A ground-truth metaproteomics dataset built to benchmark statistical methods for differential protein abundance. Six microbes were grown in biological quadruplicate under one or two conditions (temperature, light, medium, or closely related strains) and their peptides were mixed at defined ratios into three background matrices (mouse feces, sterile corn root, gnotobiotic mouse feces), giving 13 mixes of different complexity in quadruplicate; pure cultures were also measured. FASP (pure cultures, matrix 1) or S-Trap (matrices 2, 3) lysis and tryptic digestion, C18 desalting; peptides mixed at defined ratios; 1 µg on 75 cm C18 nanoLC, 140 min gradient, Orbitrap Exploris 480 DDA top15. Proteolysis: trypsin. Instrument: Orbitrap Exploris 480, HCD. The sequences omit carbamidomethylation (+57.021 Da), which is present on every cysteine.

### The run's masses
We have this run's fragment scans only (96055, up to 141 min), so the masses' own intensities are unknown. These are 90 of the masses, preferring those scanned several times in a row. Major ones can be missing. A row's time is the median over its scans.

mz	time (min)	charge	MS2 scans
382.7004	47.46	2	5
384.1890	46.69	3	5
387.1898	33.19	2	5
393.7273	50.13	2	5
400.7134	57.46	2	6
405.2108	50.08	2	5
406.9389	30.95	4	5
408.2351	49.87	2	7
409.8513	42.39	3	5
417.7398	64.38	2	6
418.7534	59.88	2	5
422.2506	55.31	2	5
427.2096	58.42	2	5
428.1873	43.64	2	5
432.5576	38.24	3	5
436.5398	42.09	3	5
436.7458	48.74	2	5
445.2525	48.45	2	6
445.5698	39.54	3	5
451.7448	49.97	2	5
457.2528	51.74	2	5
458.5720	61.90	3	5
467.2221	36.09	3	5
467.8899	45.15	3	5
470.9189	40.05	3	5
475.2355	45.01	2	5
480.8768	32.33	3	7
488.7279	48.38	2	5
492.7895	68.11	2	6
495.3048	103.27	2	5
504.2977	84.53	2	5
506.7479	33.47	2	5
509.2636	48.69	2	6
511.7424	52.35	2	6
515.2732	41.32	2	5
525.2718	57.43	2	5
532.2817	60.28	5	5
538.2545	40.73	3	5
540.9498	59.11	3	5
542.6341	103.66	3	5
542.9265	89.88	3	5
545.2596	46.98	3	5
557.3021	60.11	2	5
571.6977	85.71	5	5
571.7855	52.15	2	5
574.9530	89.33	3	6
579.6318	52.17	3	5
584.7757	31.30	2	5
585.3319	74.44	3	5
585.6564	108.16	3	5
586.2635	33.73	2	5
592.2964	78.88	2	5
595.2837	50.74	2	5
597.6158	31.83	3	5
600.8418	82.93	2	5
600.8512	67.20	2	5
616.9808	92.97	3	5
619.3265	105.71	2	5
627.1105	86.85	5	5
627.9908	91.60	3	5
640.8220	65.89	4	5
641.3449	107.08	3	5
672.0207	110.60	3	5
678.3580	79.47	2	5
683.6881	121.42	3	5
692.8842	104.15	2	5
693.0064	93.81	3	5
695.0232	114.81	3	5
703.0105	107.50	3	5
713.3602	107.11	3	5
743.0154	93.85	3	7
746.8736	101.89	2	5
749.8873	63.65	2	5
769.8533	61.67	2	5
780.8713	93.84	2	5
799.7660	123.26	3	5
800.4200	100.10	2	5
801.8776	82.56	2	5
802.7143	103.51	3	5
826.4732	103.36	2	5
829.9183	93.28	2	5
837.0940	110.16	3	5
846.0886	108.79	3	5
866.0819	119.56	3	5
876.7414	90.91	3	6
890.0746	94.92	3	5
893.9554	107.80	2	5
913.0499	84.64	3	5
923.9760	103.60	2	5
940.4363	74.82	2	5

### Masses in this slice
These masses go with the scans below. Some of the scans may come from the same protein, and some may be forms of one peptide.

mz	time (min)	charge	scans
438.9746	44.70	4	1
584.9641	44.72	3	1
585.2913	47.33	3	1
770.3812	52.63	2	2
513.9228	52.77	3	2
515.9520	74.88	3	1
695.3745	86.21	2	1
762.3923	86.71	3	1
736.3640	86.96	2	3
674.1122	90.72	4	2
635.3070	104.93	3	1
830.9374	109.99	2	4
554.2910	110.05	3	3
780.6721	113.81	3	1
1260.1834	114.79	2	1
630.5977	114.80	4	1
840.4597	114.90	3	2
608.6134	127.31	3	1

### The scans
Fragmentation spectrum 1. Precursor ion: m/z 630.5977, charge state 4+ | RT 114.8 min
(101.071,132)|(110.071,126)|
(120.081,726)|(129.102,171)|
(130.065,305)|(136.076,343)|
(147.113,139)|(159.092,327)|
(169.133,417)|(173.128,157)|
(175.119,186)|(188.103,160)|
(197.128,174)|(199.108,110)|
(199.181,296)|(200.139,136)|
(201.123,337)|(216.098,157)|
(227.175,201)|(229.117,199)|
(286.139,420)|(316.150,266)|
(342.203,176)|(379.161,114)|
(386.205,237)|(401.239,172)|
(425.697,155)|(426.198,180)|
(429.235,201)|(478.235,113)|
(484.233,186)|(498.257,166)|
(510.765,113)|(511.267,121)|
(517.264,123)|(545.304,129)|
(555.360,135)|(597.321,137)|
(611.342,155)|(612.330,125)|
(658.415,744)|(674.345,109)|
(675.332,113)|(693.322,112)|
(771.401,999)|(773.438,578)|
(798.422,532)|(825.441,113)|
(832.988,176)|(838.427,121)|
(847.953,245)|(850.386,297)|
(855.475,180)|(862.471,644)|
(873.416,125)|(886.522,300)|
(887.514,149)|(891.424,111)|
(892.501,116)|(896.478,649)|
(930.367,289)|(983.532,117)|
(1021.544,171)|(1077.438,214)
Ion assignments:
ion	m/z
y1+	175.119
y4+	545.304
y5+	674.345
y6+	771.401
y6++	386.205
y13++	798.422
y14++	847.953
y15++	896.478
b2+	201.123
b3+	316.150
b4+	429.235
b6-H2O+	611.342
a2+	173.128
a4+	401.239
int DIL	342.203
imm. Q	101.071
imm. W	159.092
Ranked matches:
* LSDILSVPVAVRPNWTPEEIQR (0.90)
From: Malate synthase G (glcB, Q1MNB0, Rhizobium johnstonii)

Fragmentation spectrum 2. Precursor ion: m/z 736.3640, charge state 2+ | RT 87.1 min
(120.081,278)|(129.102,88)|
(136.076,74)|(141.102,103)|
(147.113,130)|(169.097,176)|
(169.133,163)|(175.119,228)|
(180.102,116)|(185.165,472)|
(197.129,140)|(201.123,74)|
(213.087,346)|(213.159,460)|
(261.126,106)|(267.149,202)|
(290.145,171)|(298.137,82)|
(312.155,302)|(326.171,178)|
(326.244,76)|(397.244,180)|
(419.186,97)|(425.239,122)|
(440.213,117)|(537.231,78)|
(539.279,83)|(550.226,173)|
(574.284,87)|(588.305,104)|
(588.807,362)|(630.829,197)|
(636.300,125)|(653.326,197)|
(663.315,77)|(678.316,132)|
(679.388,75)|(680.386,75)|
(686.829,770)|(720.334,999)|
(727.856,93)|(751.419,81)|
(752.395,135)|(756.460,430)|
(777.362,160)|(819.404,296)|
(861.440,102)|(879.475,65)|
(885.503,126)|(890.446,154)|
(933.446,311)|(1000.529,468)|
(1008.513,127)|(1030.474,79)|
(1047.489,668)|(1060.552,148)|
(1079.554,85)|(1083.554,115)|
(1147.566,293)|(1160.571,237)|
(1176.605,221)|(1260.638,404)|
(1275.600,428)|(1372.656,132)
Ion assignments:
ion	m/z
y1+	175.119
y2+	290.145
y3+	419.186
y4+	550.226
y5+	663.315
y6+	720.334
y7+	819.404
y8+	933.446
y9+	1047.489
y10+	1160.571
y11+	1275.600
y12+	1372.656
y12++	686.829
b2+	197.129
b3+	312.155
b4+	425.239
b5+	539.279
b6+	653.326
b7+	752.395
y12-NH3++	678.316
b6-NH3+	636.300
a2+	169.133
a4+	397.244
p-NH3++	727.856
int PD	213.087
int PDI	326.171
int PDIN	440.213
Ranked matches:
* VPDINNVGLMEDR (0.99)
From: Malate synthase G (glcB, Q1MNB0, Rhizobium johnstonii)
Likely interfering peptide: VIIM[+15.9949]DEPTAALGVK [z=2] - y1+ 147.113, b2+ 213.159, b3+ 326.244, b5+ 588.305, y8+ 756.460, y9+ 885.503, y10+ 1000.529, y11+ 1147.566

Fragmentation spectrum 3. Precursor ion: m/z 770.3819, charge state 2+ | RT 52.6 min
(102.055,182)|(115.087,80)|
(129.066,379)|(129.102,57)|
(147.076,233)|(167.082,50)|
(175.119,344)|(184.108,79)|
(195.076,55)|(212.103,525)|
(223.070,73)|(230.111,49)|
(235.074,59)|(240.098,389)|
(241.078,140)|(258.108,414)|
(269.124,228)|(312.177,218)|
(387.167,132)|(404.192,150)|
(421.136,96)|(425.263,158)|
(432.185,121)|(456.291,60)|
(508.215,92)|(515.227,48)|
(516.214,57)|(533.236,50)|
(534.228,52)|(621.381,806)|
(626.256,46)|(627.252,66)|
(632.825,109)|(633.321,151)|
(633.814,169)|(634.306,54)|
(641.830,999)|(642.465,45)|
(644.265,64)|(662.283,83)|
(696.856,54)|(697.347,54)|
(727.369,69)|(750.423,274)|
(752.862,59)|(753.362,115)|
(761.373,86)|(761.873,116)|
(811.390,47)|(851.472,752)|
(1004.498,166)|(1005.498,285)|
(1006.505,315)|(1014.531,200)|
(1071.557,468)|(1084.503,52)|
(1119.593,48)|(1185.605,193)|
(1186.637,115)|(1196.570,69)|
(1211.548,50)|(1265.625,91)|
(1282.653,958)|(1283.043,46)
Ion assignments:
ion	m/z
y1+	175.119
y2+	312.177
y3+	425.263
y5+	621.381
y6+	750.423
y7+	851.472
y8+	1014.531
y9+	1071.557
y10+	1185.605
y11+	1282.653
y11++	641.830
b2+	258.108
y11-NH3+	1265.625
y11-H2O++	632.825
y11-NH3++	633.321
y12-H2O++	696.856
y12-NH3++	697.347
b2-H2O+	240.098
b5-H2O+	508.215
b11-NH3+	1211.548
a1+	102.055
a2+	230.111
p-H2O++	761.373
p-NH3++	761.873
int PN-CO	184.108
int PN	212.103
int PNG	269.124
int PNGY	432.185
int PNGYT	533.236
Ranked matches:
* EQPNGYTEPVLHR (0.99)
From: Malate synthase G (glcB, Q1MNB0, Rhizobium johnstonii)

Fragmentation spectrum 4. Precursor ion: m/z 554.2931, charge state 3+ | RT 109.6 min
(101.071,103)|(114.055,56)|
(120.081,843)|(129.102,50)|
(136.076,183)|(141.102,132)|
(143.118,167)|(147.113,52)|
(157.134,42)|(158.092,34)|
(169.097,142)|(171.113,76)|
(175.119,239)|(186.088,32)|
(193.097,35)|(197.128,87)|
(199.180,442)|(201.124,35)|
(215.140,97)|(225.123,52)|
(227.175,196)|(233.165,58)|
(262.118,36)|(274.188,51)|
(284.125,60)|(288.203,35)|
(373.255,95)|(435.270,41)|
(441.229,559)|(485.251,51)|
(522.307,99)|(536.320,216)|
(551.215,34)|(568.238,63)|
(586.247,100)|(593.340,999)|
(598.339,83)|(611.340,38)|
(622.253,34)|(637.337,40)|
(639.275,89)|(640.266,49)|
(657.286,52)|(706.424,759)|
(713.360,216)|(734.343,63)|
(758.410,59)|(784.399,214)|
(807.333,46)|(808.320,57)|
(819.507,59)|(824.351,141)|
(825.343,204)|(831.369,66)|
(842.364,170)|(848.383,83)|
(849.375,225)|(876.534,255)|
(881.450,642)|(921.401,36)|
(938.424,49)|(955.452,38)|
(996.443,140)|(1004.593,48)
Ion assignments:
ion	m/z
y1+	175.119
y2+	274.188
y3+	373.255
y4+	536.320
y5+	593.340
y6+	706.424
y7+	819.507
y8+	876.534
y9+	1004.593
b5+	586.247
b6+	657.286
b8+	842.364
b9+	955.452
y1-NH3+	158.092
b2-H2O+	225.123
b5-H2O+	568.238
b6-H2O+	639.275
b6-NH3+	640.266
b8-H2O+	824.351
b8-NH3+	825.343
b9-NH3+	938.424
a2+	215.140
int GI-CO	143.118
int GI	171.113
int NA	186.088
imm. Q	101.071
imm. Y	136.076
Ranked matches:
* ELDNNAQGILGYVVR (0.99)
From: Malate synthase G (glcB, Q1MNB0, Rhizobium johnstonii)
Likely interfering peptide: LLPADLFYR [z=2] - b2+ 227.175, y3+ 485.251, y4+ 598.339, y5+ 713.360, y6+ 784.399, y7+ 881.450

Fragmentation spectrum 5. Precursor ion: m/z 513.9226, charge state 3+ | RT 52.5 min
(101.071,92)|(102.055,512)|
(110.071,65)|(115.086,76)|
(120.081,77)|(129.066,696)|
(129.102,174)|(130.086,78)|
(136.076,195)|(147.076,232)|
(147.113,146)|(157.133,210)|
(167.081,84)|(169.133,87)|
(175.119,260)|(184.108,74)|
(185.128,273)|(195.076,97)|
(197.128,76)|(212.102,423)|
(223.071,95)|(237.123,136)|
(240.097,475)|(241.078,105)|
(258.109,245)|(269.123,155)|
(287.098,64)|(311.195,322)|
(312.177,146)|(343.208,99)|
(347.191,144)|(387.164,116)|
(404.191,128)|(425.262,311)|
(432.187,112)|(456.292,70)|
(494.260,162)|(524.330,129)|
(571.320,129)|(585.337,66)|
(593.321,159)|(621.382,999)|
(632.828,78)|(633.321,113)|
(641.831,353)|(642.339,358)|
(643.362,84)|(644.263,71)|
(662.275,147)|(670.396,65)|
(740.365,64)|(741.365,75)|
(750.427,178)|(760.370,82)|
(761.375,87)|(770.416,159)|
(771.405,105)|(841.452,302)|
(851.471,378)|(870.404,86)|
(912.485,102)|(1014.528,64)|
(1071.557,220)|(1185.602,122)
Same neutral mass as scan 3, at another charge and at about the same time. Recurring here: that scan's y3+, y5+, y6+, y7+, y8+, y9+, y10+ and y11++.
Ion assignments:
ion	m/z
y1+	175.119
y2+	312.177
y3+	425.262
y4+	524.330
y5+	621.382
y5++	311.195
y6+	750.427
y7+	851.471
y8+	1014.528
y9+	1071.557
y10+	1185.602
y11++	641.831
b2+	258.109
y11-H2O++	632.828
y11-NH3++	633.321
b2-H2O+	240.097
a1+	102.055
int PV-CO	169.133
int PN-CO	184.108
int PV	197.128
int PN	212.102
int PNG	269.123
int PNGY	432.187
int PNGYTE	662.275
imm. Q	101.071
imm. H	110.071
imm. Y	136.076
Ranked matches:
* EQPNGYTEPVLHR (0.99)
From: Malate synthase G (glcB, Q1MNB0, Rhizobium johnstonii)
Likely interfering peptide: IAAGAGPDVVR [z=2] - b2+ 185.128, y5+ 585.337, y8+ 770.416, y9+ 841.452, y10+ 912.485

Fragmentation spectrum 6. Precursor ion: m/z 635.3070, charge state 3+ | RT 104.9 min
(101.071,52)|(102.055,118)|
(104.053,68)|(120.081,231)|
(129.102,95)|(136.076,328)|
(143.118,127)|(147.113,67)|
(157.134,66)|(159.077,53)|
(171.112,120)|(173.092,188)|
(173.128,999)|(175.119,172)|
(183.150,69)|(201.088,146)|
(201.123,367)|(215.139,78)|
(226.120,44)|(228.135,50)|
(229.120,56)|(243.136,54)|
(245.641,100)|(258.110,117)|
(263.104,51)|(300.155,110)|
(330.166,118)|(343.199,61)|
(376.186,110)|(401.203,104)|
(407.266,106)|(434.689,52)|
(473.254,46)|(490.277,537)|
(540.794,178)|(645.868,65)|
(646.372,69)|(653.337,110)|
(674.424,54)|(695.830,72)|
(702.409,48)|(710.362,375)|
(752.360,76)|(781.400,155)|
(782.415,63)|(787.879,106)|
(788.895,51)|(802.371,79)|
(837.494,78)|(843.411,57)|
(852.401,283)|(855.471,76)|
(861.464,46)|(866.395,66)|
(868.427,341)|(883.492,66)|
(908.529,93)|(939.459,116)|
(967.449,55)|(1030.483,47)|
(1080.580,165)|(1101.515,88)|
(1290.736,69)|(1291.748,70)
Ion assignments: none
Ranked matches: no reliable match

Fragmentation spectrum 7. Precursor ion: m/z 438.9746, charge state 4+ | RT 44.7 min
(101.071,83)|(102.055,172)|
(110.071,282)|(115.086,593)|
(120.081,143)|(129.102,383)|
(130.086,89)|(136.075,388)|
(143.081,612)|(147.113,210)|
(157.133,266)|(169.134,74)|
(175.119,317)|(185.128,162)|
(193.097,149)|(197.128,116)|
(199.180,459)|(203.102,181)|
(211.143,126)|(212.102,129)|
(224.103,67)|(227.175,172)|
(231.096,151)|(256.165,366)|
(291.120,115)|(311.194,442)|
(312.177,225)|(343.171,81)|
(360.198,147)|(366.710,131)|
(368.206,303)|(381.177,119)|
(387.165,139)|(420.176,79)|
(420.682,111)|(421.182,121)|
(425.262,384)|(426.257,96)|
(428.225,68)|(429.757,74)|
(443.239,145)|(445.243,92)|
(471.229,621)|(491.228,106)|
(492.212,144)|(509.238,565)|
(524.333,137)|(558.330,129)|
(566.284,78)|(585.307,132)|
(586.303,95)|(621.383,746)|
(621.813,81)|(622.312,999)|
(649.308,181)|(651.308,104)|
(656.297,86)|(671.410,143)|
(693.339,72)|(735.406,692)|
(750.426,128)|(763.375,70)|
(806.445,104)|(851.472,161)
Relative to scan 3, this peptide measures about 213.12 Da heavier. Recurring here: that scan's y1+, y2+, y3+, y5+, y6+ and y7+. Shifted by that mass: scan 3's b2+ to 471.229 (b4+ here).
Ion assignments:
ion	m/z
y1+	175.119
y2+	312.177
y3+	425.262
y4+	524.333
y5+	621.383
y5++	311.194
y6+	750.426
y7+	851.472
y11+++	428.225
b3+	343.171
b4+	471.229
y6-H2O++	366.710
b12-NH3++	656.297
imm. Q	101.071
imm. E	102.055
imm. H	110.071
imm. Y	136.075
Ranked matches:
* GREQPNGYTEPVLHR (0.99)
From: Malate synthase G (glcB, Q1MNB0, Rhizobium johnstonii)
Likely interfering peptide: AALLQM[+15.9949]SK [z=2] - b2+ 143.081, y1+ 147.113, b3+ 256.165, y3+ 381.177, y4+ 509.238, y6+ 735.406, y7+ 806.445

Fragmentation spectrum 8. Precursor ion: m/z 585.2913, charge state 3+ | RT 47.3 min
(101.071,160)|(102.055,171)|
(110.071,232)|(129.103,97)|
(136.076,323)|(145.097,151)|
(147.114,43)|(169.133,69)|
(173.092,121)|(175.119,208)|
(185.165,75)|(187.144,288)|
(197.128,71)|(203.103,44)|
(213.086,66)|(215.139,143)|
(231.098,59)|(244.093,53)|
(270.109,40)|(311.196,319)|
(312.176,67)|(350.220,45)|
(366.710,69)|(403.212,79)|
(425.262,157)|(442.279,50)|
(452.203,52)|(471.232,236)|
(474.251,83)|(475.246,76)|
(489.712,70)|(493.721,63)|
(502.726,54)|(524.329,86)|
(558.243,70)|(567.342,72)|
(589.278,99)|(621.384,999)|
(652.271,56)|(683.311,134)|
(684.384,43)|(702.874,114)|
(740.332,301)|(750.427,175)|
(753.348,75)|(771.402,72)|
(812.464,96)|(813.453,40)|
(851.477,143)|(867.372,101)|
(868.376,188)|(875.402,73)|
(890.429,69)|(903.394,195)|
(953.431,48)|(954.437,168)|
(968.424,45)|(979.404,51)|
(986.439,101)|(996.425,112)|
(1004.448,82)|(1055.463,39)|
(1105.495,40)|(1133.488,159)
Relative to scan 7, this peptide measures about 0.98 Da heavier. Recurring here: that scan's y1+, y2+, y3+, y4+, y5+, y5++, y6+ and y7+.
Ion assignments:
ion	m/z
y1+	175.119
y2+	312.176
y3+	425.262
y4+	524.329
y5+	621.384
y5++	311.196
y6+	750.427
y7+	851.477
b4+	471.232
b6+	683.311
b7+	740.332
b8+	903.394
b8++	452.203
b9+	1004.448
b9++	502.726
b10+	1133.488
y6-H2O++	366.710
b9-H2O+	986.439
b9-H2O++	493.721
b10-H2O++	558.243
a8+	875.402
a10+	1105.495
int PV-CO	169.133
int PV	197.128
int TE-CO	203.103
int PN[+0.9840]	213.086
int TE	231.098
int PN[+0.9840]G	270.109
int VLH	350.220
imm. Q	101.071
imm. E	102.055
imm. H	110.071
imm. Y	136.076
Ranked matches:
* GREQPN[+0.9840]GYTEPVLHR (0.98)
From: Malate synthase G (glcB, Q1MNB0, Rhizobium johnstonii)

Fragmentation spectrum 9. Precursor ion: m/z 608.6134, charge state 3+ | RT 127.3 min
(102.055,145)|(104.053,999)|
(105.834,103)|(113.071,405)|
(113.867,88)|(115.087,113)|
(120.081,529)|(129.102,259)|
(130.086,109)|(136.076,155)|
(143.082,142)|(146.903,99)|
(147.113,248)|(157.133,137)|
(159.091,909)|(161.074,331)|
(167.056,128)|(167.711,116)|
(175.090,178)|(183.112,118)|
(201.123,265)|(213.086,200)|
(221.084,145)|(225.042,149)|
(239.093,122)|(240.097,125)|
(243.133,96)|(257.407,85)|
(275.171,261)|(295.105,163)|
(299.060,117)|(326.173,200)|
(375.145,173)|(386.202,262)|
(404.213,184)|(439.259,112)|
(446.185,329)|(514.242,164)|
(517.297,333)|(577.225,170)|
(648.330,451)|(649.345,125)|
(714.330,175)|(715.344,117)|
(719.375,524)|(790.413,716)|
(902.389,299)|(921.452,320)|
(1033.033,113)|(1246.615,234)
Ion assignments:
ion	m/z
y1+	147.113
y2+	275.171
y3+	404.213
y4+	517.297
y6+	719.375
y7+	790.413
y8+	921.452
y11+	1246.615
b3+	375.145
b4+	446.185
b5+	577.225
b8+	902.389
y1-H2O+	129.102
y1-NH3+	130.086
y3-H2O+	386.202
a2+	161.074
int AA-CO	115.087
int AA	143.082
int PD	213.086
int LE	243.133
int PDL	326.173
imm. E	102.055
imm. M	104.053
imm. W	159.091
Ranked matches:
* GMWAMPDLMAAMLEQK with an M+1 precursor (0.99)
From: Malate synthase G (glcB, Q1MNB0, Rhizobium johnstonii)

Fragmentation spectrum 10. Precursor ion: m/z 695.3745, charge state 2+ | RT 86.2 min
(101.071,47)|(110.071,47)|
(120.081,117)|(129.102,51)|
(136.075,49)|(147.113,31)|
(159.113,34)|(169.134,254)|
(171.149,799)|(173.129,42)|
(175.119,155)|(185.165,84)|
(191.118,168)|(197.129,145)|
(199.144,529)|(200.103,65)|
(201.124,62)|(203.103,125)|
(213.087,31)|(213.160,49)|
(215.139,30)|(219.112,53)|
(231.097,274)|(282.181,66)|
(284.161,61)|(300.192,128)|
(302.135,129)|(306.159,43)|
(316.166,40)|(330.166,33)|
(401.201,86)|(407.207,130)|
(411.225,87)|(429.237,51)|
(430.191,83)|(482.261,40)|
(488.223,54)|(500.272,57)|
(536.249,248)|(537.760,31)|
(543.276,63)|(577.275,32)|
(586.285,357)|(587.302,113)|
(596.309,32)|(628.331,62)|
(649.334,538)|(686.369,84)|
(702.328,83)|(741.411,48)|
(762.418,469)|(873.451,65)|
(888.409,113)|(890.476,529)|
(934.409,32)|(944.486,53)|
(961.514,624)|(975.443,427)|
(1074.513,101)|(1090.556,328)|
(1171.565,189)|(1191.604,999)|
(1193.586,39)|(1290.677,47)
Ion assignments:
ion	m/z
y1+	175.119
y2+	306.159
y3+	407.207
y4+	536.249
y5+	649.334
y6+	762.418
y7+	890.476
y8+	961.514
y9+	1090.556
y10+	1191.604
y10++	596.309
y11+	1290.677
b2+	199.144
b3+	300.192
b4+	429.237
b5+	500.272
b6+	628.331
b7+	741.411
y7-NH3+	873.451
y8-NH3+	944.486
y10-H2O++	587.302
b3-H2O+	282.181
b4-H2O+	411.225
b5-H2O+	482.261
a2+	171.149
p-H2O++	686.369
int VT-CO	173.129
int AQ	200.103
int VT	201.124
int TE-CO	203.103
int TE-H2O	213.087
int TE	231.097
int TEA	302.135
int VTE	330.166
int VTEA	401.201
int TEAQ	430.191
imm. Q	101.071
Ranked matches:
* VVTEAQIIETMR (0.99)
From: Malate synthase G (glcB, Q1MNB0, Rhizobium johnstonii)
Likely interfering peptide: AFPVSWDQFHR [z=2] - b2+ 219.112, b3+ 316.166, y5+ 702.328, y6+ 888.409, y7+ 975.443, y8+ 1074.513, y9+ 1171.565

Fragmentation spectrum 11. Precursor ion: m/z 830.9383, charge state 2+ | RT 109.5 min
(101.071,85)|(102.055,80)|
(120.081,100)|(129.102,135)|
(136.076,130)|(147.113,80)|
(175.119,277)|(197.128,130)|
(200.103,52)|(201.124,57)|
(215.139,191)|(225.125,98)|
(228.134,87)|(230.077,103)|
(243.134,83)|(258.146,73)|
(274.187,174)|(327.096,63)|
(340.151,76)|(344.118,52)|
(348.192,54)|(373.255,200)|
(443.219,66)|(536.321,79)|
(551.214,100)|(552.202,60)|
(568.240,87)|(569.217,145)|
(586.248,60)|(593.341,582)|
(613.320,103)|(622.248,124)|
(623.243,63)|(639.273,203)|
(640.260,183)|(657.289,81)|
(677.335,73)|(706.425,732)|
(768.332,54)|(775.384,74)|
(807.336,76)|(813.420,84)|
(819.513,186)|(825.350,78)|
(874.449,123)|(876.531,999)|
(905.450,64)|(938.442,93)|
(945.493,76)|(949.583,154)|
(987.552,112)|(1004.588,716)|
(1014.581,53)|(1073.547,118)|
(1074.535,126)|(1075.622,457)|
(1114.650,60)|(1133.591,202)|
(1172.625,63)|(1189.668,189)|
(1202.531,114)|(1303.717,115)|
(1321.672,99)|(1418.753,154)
The same neutral mass as scan 4, in a different charge state and at about the same time. Shared peaks include that scan's y2+, y3+, y4+, y5+, y6+, y7+, y8+ and y9+.
Ion assignments:
ion	m/z
y1+	175.119
y2+	274.187
y3+	373.255
y4+	536.321
y5+	593.341
y6+	706.425
y7+	819.513
y8+	876.531
y9+	1004.588
y10+	1075.622
y11+	1189.668
y12+	1303.717
y13+	1418.753
b2+	243.134
b5+	586.248
b6+	657.289
y9-NH3+	987.552
b2-H2O+	225.125
b3-H2O+	340.151
b5-H2O+	568.240
b5-NH3+	569.217
b6-H2O+	639.273
b6-NH3+	640.260
b8-NH3+	825.350
a1+	102.055
a2+	215.139
int AQ	200.103
int DN	230.077
int DNN	344.118
imm. Q	101.071
imm. Y	136.076
Ranked matches:
* ELDNNAQGILGYVVR (0.99)
From: Malate synthase G (glcB, Q1MNB0, Rhizobium johnstonii)

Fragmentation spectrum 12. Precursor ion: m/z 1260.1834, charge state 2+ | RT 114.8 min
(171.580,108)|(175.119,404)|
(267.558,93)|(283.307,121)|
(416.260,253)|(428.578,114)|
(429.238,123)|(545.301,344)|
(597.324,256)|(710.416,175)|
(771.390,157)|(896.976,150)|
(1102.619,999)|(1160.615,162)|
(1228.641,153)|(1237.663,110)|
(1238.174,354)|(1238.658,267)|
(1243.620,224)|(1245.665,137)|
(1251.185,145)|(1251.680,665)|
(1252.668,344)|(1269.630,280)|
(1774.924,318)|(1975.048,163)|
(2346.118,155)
Same neutral mass as scan 1, in a different charge state and at about the same time. Recurring here: scan 1's b4+, y1+, y4+ and y6+.
Ion assignments:
ion	m/z
y1+	175.119
y3+	416.260
y4+	545.301
y6+	771.390
y10+	1269.630
y19++	1102.619
b4+	429.238
b18+	1975.048
y15-NH3+	1774.924
b7-H2O+	710.416
p-H2O++	1251.185
p-NH3++	1251.680
Ranked matches:
* LSDILSVPVAVRPNWTPEEIQR (0.90)
From: Malate synthase G (glcB, Q1MNB0, Rhizobium johnstonii)

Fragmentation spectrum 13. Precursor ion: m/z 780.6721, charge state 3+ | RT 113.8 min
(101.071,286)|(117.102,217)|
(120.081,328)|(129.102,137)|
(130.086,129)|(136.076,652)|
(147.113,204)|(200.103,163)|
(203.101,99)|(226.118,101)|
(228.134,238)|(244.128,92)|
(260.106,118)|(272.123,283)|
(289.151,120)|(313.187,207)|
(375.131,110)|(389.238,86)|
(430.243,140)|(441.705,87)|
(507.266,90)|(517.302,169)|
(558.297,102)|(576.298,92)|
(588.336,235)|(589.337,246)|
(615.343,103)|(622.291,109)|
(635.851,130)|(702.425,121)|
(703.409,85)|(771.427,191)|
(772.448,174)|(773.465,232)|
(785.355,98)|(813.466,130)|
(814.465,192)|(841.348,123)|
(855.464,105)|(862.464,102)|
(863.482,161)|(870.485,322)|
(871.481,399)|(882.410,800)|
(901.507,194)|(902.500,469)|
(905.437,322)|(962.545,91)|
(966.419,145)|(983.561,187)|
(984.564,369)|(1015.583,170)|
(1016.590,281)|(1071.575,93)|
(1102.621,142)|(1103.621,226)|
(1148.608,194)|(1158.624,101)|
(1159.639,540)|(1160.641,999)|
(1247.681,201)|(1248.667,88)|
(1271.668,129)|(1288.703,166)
Ion assignments: none
Ranked matches: unassigned

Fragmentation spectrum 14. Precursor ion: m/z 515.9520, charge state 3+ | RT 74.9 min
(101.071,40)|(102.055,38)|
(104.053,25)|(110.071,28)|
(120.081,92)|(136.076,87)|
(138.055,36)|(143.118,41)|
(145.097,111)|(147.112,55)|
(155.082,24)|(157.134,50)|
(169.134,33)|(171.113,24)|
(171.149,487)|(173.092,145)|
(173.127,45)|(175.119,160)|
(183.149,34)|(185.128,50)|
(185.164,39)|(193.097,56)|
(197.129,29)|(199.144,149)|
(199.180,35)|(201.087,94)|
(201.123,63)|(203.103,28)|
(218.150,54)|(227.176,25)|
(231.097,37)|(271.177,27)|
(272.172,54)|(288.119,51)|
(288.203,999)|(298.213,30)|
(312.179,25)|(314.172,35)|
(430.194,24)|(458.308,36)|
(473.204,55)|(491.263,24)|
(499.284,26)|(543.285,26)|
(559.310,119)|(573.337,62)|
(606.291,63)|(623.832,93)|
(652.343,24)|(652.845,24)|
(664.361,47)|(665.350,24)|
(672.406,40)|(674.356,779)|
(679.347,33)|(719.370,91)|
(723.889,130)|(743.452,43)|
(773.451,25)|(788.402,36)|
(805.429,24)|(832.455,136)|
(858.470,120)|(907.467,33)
Relative to scan 10, this peptide measures about 156.10 Da heavier. The peaks in common include that scan's b2+ and y1+. Moved by the same mass, divided by the ion's charge: that scan's y5+ to 805.429 (y6+ here), y10++ to 674.356 (y11++ here).
Ion assignments:
ion	m/z
y1+	175.119
y6+	805.429
y9++	559.310
y10++	623.832
y11++	674.356
y12++	723.889
b2+	199.144
y6-NH3+	788.402
y11-H2O++	665.350
a2+	171.149
int TEAQ	430.194
imm. Q	101.071
imm. E	102.055
imm. M	104.053
Ranked matches:
* VVTEAQIIETMRR (0.99)
From: Malate synthase G (glcB, Q1MNB0, Rhizobium johnstonii)

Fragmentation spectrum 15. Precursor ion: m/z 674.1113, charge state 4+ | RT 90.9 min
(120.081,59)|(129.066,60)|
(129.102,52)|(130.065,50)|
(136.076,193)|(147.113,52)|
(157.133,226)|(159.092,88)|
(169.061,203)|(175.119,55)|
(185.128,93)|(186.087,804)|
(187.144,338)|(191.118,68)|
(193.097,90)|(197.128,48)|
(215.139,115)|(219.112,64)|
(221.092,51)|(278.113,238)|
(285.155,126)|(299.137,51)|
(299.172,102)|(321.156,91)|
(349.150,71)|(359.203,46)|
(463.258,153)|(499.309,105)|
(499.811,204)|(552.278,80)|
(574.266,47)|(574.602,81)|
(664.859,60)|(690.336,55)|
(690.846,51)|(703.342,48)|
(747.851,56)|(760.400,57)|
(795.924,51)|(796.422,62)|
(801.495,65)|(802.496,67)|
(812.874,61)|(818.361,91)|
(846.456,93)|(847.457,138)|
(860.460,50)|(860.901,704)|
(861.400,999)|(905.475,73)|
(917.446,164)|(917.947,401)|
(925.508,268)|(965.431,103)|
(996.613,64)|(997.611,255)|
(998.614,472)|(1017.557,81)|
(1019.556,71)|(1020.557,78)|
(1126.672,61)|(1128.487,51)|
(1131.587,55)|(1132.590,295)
Ion assignments: none
Ranked matches: not identified

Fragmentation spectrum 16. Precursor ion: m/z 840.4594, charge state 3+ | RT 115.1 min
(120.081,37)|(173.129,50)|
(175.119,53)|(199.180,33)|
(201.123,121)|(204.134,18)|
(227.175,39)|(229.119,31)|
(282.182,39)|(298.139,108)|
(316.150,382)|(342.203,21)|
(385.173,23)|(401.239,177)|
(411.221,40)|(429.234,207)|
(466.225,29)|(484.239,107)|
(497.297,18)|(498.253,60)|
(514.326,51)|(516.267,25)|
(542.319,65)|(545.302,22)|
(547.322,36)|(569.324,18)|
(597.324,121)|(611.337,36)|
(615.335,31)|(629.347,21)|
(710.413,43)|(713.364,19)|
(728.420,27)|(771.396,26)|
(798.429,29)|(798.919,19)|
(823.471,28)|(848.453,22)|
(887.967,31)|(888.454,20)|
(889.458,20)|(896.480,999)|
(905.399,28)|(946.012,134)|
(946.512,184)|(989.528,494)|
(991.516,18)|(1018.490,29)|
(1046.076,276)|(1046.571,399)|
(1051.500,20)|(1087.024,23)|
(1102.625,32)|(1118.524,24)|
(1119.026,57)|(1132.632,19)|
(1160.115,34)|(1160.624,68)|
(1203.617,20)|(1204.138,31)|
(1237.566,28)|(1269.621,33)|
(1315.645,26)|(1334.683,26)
The same neutral mass as scan 12, at another charge and at about the same time. Recurring here: that scan's b4+, y1+, y4+, y6+, y10+ and y19++.
Ion assignments:
ion	m/z
y1+	175.119
y4+	545.302
y6+	771.396
y10+	1269.621
y11++	713.364
y15++	896.480
y16++	946.012
y17++	989.528
y18++	1046.076
y19++	1102.625
y20++	1160.115
b2+	201.123
b3+	316.150
b4+	429.234
b5+	542.319
b6+	629.347
b7+	728.420
y15-NH3++	887.967
b3-H2O+	298.139
b4-H2O+	411.221
b6-H2O+	611.337
b7-H2O+	710.413
a2+	173.129
a4+	401.239
a5+	514.326
int IL-CO	199.180
int IL	227.175
int DI	229.119
int DIL	342.203
y16++ isotope	946.512
y18++ isotope	1046.571
y20++ isotope	1160.624
Ranked matches:
* LSDILSVPVAVRPNWTPEEIQR (0.99)
From: Malate synthase G (glcB, Q1MNB0, Rhizobium johnstonii)

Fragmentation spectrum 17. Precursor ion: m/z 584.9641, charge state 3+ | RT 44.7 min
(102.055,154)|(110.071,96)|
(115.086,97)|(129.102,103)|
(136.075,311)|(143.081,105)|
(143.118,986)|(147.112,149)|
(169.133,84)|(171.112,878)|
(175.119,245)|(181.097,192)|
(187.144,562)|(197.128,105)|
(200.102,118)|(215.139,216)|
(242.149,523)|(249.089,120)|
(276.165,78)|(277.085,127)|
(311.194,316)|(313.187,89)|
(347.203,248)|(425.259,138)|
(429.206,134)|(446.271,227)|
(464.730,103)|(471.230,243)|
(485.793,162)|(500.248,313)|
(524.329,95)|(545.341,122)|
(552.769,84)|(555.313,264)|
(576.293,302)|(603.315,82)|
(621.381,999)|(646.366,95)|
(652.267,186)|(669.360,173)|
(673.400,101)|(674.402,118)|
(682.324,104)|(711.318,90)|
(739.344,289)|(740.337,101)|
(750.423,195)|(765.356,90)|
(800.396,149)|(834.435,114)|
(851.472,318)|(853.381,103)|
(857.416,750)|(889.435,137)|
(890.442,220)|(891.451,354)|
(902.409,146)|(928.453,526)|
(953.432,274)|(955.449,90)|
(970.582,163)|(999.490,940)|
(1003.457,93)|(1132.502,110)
Same neutral mass as scan 7, in a different charge state and at about the same time. Shared peaks include scan 7's b4+, y1+, y3+, y4+, y5+, y5++, y6+ and y7+.
Ion assignments:
ion	m/z
y1+	175.119
y3+	425.259
y4+	524.329
y5+	621.381
y5++	311.194
y6+	750.423
y7+	851.472
b4+	471.230
b6+	682.324
b7+	739.344
b8+	902.409
b9+	1003.457
b10+	1132.502
imm. E	102.055
imm. H	110.071
imm. Y	136.075
Ranked matches:
* GREQPNGYTEPVLHR (0.99)
From: Malate synthase G (glcB, Q1MNB0, Rhizobium johnstonii)
Likely interfering peptide: M[+15.9949]EGCQVVATR [z=2] - y2+ 276.165, b2+ 277.085, y3+ 347.203, y4+ 446.271, y5+ 545.341, y6+ 673.400, y8+ 890.442

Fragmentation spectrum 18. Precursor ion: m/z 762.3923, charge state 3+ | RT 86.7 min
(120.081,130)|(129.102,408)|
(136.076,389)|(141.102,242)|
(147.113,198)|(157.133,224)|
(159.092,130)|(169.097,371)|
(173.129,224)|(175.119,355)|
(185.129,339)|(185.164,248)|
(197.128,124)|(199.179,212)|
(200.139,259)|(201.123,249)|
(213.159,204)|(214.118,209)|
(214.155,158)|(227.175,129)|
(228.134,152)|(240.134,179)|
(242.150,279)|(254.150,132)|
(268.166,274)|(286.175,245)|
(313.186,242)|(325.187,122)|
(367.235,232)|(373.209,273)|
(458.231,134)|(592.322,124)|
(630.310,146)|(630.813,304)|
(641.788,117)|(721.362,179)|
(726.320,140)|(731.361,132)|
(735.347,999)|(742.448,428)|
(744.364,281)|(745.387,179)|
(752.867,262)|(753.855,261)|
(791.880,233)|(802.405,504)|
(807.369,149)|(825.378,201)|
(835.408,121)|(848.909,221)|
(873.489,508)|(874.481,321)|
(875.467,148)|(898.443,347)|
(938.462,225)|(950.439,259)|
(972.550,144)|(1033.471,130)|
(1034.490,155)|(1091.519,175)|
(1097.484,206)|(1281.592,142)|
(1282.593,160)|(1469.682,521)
Ion assignments: none
Ranked matches: none found

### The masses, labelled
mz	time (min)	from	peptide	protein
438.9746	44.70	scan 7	GREQPNGYTEPVLHR	glcB
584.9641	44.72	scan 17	GREQPNGYTEPVLHR	glcB
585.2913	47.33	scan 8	GREQPN[+0.9840]GYTEPVLHR	glcB
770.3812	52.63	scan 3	EQPNGYTEPVLHR	glcB
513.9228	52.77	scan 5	EQPNGYTEPVLHR	glcB
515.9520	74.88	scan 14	VVTEAQIIETMRR	glcB
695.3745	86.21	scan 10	VVTEAQIIETMR	glcB
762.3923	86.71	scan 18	unknown	-
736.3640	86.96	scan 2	VPDINNVGLMEDR	glcB
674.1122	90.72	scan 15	unknown	-
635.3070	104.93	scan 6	unknown	-
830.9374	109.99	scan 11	ELDNNAQGILGYVVR	glcB
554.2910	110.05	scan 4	ELDNNAQGILGYVVR	glcB
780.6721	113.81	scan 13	unknown	-
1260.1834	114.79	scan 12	LSDILSVPVAVRPNWTPEEIQR	glcB
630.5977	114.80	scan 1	LSDILSVPVAVRPNWTPEEIQR	glcB
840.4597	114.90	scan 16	LSDILSVPVAVRPNWTPEEIQR	glcB
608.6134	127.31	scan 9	GMWAMPDLMAAMLEQK with an M+1 precursor	glcB

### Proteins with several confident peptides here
- Scans 1, 2, 3, 4, 5, 7, 8, 9, 10, 11, 12, 14, 16 and 17: 8 peptides of Malate synthase G (glcB, Q1MNB0, Rhizobium johnstonii). These scans cover residues 510-525, 571-607, 618-630, 648-660 and 698-712 of its 723 residues.